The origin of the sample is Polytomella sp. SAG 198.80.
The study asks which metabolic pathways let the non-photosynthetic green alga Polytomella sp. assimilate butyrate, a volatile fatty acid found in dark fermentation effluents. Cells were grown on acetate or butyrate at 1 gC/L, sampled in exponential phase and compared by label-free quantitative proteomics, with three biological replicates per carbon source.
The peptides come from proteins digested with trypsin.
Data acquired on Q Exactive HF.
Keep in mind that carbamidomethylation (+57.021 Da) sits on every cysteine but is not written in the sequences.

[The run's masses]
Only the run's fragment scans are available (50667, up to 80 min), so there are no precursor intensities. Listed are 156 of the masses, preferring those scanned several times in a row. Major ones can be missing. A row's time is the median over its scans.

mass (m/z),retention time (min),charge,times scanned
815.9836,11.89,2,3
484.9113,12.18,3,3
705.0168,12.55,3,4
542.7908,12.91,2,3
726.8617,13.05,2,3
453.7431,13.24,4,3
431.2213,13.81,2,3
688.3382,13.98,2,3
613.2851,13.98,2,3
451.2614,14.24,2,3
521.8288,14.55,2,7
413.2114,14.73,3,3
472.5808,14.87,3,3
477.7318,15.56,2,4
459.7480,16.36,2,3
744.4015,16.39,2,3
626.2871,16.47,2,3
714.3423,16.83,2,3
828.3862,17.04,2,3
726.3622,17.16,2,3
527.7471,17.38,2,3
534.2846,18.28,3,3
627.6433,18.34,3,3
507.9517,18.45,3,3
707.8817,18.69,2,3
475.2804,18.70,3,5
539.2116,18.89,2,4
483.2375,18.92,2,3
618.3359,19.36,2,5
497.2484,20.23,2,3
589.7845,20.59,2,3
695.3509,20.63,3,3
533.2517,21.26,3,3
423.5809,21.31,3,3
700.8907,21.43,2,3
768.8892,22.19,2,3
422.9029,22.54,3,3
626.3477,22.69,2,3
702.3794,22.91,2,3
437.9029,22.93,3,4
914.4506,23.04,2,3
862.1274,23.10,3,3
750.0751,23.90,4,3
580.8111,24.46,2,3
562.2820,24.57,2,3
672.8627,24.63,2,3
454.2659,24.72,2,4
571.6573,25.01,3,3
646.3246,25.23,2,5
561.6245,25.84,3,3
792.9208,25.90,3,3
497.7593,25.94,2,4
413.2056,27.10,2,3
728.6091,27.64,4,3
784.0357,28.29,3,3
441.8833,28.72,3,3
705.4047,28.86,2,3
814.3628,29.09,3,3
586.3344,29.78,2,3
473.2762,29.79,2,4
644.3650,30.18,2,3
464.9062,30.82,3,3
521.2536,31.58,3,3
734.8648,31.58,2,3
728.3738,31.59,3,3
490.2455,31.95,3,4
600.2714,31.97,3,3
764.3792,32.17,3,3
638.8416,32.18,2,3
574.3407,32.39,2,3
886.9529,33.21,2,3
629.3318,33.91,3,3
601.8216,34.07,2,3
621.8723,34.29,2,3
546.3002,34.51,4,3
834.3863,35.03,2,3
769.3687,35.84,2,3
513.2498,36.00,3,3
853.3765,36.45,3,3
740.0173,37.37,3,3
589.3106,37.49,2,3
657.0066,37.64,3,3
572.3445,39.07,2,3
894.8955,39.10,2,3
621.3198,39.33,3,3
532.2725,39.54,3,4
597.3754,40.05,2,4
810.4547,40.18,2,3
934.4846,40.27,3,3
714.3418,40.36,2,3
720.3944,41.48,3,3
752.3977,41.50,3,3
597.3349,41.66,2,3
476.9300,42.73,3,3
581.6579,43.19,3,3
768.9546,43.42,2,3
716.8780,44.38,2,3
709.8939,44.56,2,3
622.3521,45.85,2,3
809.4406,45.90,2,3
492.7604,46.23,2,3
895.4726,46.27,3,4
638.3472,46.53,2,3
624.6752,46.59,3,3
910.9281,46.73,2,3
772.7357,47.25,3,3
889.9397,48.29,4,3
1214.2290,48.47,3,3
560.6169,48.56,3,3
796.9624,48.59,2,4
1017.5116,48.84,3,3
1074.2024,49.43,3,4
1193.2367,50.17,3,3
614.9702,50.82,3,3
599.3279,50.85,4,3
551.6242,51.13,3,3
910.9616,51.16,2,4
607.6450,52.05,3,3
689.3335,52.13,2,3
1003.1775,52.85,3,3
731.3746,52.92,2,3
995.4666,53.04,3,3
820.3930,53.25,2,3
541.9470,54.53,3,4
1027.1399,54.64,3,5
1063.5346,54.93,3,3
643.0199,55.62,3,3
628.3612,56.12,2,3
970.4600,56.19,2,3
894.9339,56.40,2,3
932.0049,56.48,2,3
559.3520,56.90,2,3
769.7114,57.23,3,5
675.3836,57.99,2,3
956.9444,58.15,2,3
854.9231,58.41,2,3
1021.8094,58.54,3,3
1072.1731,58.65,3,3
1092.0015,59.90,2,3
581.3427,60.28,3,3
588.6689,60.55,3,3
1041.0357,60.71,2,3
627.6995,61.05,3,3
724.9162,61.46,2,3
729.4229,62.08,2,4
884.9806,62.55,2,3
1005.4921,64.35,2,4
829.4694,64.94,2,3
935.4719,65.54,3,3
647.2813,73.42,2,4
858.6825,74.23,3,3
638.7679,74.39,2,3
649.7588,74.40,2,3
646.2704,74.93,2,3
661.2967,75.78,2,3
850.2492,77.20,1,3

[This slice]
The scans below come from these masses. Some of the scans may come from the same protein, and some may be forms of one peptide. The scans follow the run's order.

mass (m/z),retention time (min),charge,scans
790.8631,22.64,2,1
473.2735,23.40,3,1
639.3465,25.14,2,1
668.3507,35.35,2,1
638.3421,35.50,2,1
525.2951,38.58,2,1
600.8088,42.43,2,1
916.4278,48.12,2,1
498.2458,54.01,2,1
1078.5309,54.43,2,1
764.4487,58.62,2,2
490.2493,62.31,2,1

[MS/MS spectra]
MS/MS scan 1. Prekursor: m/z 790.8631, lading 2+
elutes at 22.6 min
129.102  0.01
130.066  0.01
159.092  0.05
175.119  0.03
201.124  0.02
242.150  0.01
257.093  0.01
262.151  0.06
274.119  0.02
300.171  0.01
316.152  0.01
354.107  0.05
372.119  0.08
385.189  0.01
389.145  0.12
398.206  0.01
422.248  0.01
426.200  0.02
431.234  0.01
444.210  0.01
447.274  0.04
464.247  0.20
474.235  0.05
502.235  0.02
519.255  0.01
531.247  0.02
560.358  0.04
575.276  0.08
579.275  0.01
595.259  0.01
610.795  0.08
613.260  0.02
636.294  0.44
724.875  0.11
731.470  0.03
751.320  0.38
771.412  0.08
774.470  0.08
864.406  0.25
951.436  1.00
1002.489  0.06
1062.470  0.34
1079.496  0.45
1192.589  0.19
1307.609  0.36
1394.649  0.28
Ion assignments: 175.119: y1, 464.247: y4, 579.275: y5, 636.294: y6, 751.320: y7, 864.406: y8, 951.436: y9, 1079.496: y10, 1192.589: y11, 1307.609: y12, 1394.649: y13, 274.119: b2, 389.145: b3, 502.235: b4, 1062.470: y10-NH3, 531.247: y10-H2O²⁺, 613.260: b5-NH3, 474.235: a4, 201.124: internal SI, 242.150: internal LQ, 316.152: internal SDL, 444.210: internal SDLQ, 159.092: imm. W
Peptide call: WSDLQSIDGDTSTR (prob. 99%)

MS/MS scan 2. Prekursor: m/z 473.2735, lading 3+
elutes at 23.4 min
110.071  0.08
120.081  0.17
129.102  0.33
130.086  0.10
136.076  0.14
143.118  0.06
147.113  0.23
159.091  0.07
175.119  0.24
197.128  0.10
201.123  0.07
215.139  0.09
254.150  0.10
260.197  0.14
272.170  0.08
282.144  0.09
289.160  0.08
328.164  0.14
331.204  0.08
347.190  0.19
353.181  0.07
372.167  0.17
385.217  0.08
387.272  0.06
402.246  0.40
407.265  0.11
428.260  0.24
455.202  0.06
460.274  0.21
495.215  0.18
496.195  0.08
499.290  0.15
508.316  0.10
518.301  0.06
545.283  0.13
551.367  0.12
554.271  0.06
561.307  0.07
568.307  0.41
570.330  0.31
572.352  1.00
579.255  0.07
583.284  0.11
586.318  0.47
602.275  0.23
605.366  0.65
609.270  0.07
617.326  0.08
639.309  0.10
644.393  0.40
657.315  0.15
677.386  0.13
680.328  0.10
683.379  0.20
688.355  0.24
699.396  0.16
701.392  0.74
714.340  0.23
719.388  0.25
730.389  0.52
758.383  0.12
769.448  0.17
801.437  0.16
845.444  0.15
Ion assignments: 147.113: y1, 260.197: y2, 407.265: y3, 508.316: y4, 605.366: y5, 499.290: b4, 586.318: b5, 699.396: b6, 129.102: y1-H2O, 130.086: y1-NH3, 701.392: y6-H2O, 568.307: b5-H2O, 120.081: imm. F
Peptide call: KIEQSLNPTFLK (prob. 99%)

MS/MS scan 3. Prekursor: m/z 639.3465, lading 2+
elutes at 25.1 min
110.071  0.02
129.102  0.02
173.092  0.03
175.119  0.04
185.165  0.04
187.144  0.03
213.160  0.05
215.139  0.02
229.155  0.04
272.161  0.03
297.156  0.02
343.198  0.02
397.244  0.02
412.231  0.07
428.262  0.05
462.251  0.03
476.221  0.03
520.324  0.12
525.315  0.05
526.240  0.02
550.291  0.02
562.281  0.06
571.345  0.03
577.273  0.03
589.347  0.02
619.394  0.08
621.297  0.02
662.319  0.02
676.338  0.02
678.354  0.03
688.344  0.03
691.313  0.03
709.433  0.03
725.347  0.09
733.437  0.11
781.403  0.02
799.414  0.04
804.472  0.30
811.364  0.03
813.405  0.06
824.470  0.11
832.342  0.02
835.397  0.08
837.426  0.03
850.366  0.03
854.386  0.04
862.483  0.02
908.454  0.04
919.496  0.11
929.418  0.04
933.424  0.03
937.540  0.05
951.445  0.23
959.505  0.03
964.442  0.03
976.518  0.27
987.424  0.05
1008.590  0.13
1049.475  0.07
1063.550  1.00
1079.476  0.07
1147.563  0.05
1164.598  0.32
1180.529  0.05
Ion assignments: 175.119: y1, 520.324: y4, 619.394: y5, 733.437: y6, 804.472: y7, 919.496: y8, 976.518: y9, 1063.550: y10, 1164.598: y11, 215.139: b2, 959.505: y9-NH3, 1147.563: y11-NH3, 187.144: a2
Peptide call: ITSGDANVFVVR (prob. 99%)

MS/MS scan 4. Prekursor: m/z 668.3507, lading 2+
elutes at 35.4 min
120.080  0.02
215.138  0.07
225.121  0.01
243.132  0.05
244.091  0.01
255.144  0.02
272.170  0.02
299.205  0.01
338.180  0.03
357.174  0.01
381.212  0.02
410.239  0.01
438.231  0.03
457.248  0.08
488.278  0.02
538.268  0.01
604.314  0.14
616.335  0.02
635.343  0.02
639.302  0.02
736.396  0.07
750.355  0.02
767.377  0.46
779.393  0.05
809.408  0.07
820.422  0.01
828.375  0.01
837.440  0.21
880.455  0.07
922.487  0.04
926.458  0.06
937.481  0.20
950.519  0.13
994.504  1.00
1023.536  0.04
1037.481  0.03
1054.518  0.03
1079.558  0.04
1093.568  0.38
Ion assignments: 488.278: y4, 635.343: y5, 736.396: y6, 837.440: y7, 950.519: y8, 1079.558: y9, 820.422: y7-NH3, 120.080: imm. F
Peptide call: AANELTTFAELR (prob. 90%)

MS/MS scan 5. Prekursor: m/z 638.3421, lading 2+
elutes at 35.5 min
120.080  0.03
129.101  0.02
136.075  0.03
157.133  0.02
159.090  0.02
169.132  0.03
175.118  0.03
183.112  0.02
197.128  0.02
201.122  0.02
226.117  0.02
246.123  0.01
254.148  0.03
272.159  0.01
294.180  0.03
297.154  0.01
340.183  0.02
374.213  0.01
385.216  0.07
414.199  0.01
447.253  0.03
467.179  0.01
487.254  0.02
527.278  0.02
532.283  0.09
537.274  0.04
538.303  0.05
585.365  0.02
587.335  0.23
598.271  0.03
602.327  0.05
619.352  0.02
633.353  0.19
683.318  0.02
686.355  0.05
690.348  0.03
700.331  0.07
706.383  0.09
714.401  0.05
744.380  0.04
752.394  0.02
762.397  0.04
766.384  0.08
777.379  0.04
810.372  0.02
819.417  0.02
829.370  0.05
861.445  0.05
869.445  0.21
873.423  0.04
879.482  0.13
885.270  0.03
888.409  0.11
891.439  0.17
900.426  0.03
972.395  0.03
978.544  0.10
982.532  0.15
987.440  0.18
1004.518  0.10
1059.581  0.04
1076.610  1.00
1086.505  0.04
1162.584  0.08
Ion assignments: 294.180: y2, 633.353: y5, 762.397: y6, 891.439: y7, 1004.518: y8, 1162.584: y10, 201.122: b2, 272.159: b3, 129.101: y1-H2O, 744.380: y6-H2O, 873.423: y7-H2O, 183.112: b2-H2O, 254.148: b3-H2O, 120.080: imm. F
Peptide call: LSAIEEPELFK (prob. 99%)

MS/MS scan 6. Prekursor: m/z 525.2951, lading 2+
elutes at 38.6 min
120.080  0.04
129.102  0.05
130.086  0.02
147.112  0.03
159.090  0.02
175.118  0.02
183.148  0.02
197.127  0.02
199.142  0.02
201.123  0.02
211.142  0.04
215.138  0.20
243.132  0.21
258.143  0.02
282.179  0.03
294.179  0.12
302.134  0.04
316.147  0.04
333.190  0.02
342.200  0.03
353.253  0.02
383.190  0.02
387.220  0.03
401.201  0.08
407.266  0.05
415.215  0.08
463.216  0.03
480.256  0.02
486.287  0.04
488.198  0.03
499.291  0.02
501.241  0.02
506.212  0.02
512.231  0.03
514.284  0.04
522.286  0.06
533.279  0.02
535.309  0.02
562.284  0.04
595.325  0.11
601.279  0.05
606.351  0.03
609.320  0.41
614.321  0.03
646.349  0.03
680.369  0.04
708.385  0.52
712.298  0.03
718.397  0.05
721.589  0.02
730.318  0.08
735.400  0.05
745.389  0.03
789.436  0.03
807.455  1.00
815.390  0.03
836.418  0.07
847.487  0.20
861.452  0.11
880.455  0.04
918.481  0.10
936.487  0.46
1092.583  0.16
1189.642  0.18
Ion assignments: 147.112: y1, 294.179: y2, 407.266: y3, 522.286: y4, 609.320: y5, 708.385: y6, 807.455: y7, 243.132: b2, 342.200: b3, 129.102: y1-H2O, 130.086: y1-NH3, 918.481: y8-H2O, 215.138: a2, 199.142: internal VV, 302.134: internal VSD, 316.147: internal SDI, 401.201: internal VVSD, 415.215: internal EVVS, 463.216: internal SDIF, 120.080: imm. F
Peptide call: LEVVSDIFK (prob. 99%)

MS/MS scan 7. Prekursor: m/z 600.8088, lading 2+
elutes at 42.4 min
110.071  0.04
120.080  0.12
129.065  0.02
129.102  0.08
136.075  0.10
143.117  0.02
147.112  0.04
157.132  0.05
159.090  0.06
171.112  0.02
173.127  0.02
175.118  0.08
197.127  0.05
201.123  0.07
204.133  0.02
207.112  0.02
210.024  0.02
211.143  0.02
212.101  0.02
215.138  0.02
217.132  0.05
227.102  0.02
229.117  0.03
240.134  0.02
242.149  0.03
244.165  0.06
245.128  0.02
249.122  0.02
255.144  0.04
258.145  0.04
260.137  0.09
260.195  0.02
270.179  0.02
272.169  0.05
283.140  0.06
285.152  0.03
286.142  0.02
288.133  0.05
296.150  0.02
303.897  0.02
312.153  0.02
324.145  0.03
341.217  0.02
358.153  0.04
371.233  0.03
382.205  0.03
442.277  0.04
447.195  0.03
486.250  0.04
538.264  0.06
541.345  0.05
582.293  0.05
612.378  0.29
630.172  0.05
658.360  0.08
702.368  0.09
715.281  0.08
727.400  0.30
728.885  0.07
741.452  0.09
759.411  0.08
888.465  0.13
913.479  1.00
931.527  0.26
Ion assignments: 175.118: y1, 272.169: y2, 371.233: y3, 442.277: y4, 541.345: y5, 612.378: y6, 727.400: y7, 913.479: y8, 288.133: b2, 255.144: y2-NH3, 260.137: a2, 143.117: internal AV-CO, 171.112: internal AV, 197.127: internal VP, 242.149: internal AVA, 270.179: internal VAV, 341.217: internal AVAV, 159.090: imm. W
Peptide call: TWWDAVAVPR (prob. 99%)

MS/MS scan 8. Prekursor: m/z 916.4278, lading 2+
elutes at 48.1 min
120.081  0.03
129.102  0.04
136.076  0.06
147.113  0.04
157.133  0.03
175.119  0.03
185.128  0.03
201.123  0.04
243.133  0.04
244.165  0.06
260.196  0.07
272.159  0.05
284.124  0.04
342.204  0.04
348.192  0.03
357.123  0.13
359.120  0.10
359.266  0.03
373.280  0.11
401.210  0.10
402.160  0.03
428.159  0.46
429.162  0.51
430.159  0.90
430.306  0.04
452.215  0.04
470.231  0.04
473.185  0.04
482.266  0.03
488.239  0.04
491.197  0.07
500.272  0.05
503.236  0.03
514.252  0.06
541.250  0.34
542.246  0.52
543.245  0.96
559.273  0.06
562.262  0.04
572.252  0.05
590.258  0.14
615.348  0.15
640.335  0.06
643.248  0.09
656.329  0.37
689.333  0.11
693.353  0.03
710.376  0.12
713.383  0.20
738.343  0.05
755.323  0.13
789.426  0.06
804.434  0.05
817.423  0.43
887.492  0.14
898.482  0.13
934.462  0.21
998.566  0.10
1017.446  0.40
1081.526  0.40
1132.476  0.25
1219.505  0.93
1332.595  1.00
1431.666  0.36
Ion assignments: 175.119: y1, 755.323: y6, 1017.446: y8, 1132.476: y9, 1219.505: y10, 1332.595: y11, 1431.666: y12, 272.159: b3, 401.210: b4, 500.272: b5, 482.266: b5-H2O, 244.165: a3, 342.204: internal LEV, 120.081: imm. F, 136.076: imm. Y
Peptide call: SALEVISDVYSECGFR (prob. 99%)

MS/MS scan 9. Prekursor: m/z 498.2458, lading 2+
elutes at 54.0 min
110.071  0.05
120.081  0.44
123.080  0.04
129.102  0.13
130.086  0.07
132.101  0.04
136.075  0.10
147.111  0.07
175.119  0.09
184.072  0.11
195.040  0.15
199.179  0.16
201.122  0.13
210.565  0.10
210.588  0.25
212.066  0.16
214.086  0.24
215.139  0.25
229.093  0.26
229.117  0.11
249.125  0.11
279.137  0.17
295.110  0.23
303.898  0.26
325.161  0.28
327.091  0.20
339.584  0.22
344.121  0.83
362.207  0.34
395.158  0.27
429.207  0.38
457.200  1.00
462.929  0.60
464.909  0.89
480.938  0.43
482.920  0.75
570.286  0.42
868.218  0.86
Ion assignments: 132.101: y1, 279.137: y2, 229.093: b2, 344.121: b3, 457.200: b4, 570.286: b5, 215.139: y2-CH4SO, 362.207: y3-CH4SO, 212.066: b2-NH3, 327.091: b3-NH3, 429.207: a4, 120.081: imm. F
Peptide call: NNDLIFM[Oxidation]L (prob. 99%)

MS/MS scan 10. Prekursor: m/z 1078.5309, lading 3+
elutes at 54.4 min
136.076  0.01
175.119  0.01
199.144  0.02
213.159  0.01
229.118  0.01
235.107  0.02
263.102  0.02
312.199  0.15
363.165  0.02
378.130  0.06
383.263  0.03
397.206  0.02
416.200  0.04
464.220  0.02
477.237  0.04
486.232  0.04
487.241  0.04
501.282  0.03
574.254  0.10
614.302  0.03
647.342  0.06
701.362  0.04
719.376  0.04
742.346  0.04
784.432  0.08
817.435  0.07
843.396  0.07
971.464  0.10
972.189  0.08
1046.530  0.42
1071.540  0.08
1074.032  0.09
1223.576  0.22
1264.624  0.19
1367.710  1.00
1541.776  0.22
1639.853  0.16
Ion assignments: 175.119: y1, 477.237: y5, 614.302: y6, 742.346: y8, 843.396: y9, 971.464: y10, 486.232: y10²⁺, 1264.624: y25²⁺, 263.102: b2, 378.130: b3, 363.165: y8-NH3²⁺, 574.254: b5-H2O, 235.107: a2, 136.076: imm. Y
Peptide call: DFDLTLPDVASISQQQIGGYIQTGAHGSGTR at M+1 (prob. 85%)

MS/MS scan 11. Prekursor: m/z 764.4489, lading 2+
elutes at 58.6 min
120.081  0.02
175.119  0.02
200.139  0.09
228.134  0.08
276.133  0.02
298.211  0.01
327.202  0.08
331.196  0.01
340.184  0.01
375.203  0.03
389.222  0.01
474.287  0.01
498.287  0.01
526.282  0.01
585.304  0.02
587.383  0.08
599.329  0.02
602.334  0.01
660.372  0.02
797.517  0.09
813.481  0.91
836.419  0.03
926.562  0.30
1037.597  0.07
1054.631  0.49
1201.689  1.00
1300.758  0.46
Ion assignments: 175.119: y1, 587.383: y5, 813.481: y7, 926.562: y8, 1054.631: y9, 1201.689: y10, 1300.758: y11, 228.134: b2, 327.202: b3, 602.334: b5, 1037.597: y9-NH3, 585.304: b5-NH3, 200.139: a2, 276.133: internal FQ, 340.184: internal IPE, 375.203: internal VFQ, 120.081: imm. F
Peptide call: NIVFQIPELSVLR (prob. 99%)

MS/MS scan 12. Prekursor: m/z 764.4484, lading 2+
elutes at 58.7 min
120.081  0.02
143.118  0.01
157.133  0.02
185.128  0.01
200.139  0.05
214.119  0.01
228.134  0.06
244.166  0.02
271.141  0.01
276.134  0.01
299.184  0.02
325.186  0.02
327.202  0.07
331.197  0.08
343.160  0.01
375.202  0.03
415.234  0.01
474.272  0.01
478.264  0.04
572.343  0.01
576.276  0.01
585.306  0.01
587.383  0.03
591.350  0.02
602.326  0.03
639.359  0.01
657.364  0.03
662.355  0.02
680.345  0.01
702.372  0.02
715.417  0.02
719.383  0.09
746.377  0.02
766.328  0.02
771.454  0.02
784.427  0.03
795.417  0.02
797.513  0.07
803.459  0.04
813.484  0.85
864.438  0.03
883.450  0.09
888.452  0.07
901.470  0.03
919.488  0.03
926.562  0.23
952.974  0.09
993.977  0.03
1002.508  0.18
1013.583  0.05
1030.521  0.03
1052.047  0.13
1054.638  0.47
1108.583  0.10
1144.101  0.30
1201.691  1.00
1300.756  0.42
Same precursor as scan 11 and at about the same time. Shared peaks include scan 11's b3, b5, y5, y7, y8, y9, y10 and y11.
Ion assignments: 587.383: y5, 813.484: y7, 926.562: y8, 1054.638: y9, 1201.691: y10, 1300.756: y11, 228.134: b2, 327.202: b3, 474.272: b4, 602.326: b5, 715.417: b6, 585.306: b5-NH3, 200.139: a2, 276.134: internal FQ, 375.202: internal VFQ, 120.081: imm. F
Peptide call: NIVFQIPELSVLR (prob. 99%)

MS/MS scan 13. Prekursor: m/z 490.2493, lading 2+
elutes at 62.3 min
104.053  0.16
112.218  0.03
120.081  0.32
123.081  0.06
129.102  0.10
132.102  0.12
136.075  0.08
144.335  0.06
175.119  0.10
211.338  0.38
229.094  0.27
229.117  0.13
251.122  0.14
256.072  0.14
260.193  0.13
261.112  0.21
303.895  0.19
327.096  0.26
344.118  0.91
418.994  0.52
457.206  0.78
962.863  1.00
Compared with scan 9, the neutral mass is about 15.99 Da lighter. Shared peaks include that scan's b2, b3, b4 and y1.
Ion assignments: 132.102: y1, 229.094: b2, 344.118: b3, 457.206: b4, 327.096: b3-NH3, 229.117: internal DL, 104.053: imm. M, 120.081: imm. F
Peptide call: NNDLIFML (prob. 95%)

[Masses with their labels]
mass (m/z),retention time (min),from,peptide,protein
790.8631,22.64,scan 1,WSDLQSIDGDTSTR,Radial spoke head protein 9 homolog (A0A7S0V3D7)
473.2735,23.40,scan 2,KIEQSLNPTFLK,Bola-like protein (A0A7S0YAG8)
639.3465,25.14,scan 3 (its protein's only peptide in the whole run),ITSGDANVFVVR,Activator of Hsp90 ATPase AHSA1-like N-terminal domain-containing protein (A0A7S0VB29) (rests on one peptide)
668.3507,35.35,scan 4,AANELTTFAELR,FAD-binding PCMH-type domain-containing protein (A0A7S0UPY4)
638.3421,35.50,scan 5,LSAIEEPELFK,FAD-binding PCMH-type domain-containing protein (A0A7S0UPY4)
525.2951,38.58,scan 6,LEVVSDIFK,Bola-like protein (A0A7S0YAG8)
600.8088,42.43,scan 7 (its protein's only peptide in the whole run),TWWDAVAVPR,SET domain-containing protein (A0A7S0VR24) (rests on one peptide)
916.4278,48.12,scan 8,SALEVISDVYSECGFR,Uncharacterized protein (A0A7S0UVS8)
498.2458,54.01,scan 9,NNDLIFM[Oxidation]L,Radial spoke head protein 9 homolog (A0A7S0V3D7)
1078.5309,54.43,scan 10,DFDLTLPDVASISQQQIGGYIQTGAHGSGTR at M+1,FAD-binding PCMH-type domain-containing protein (A0A7S0UPY4)
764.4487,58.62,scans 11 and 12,NIVFQIPELSVLR,Radial spoke head protein 9 homolog (A0A7S0V3D7)
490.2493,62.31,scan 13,NNDLIFML,Radial spoke head protein 9 homolog (A0A7S0V3D7)

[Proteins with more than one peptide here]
- Scans 1, 9, 11, 12 and 13: 3 peptides of Radial spoke head protein 9 homolog (PPAR00522_LOCUS14047, A0A7S0V3D7, Polytomella parva). These scans cover residues 91-104, 142-154 and 261-268 of its 268 residues.
- Scans 2 and 6: 2 peptides of Bola-like protein (PPAR00522_LOCUS5675, A0A7S0YAG8, Polytomella parva). These scans cover residues 23-34 and 61-69 of its 110 residues.
- Scans 4, 5 and 10: 3 peptides of FAD-binding PCMH-type domain-containing protein (PPAR00522_LOCUS5115, A0A7S0UPY4, Polytomella parva). These scans cover residues 226-256, 279-289 and 400-411 of its 722 residues.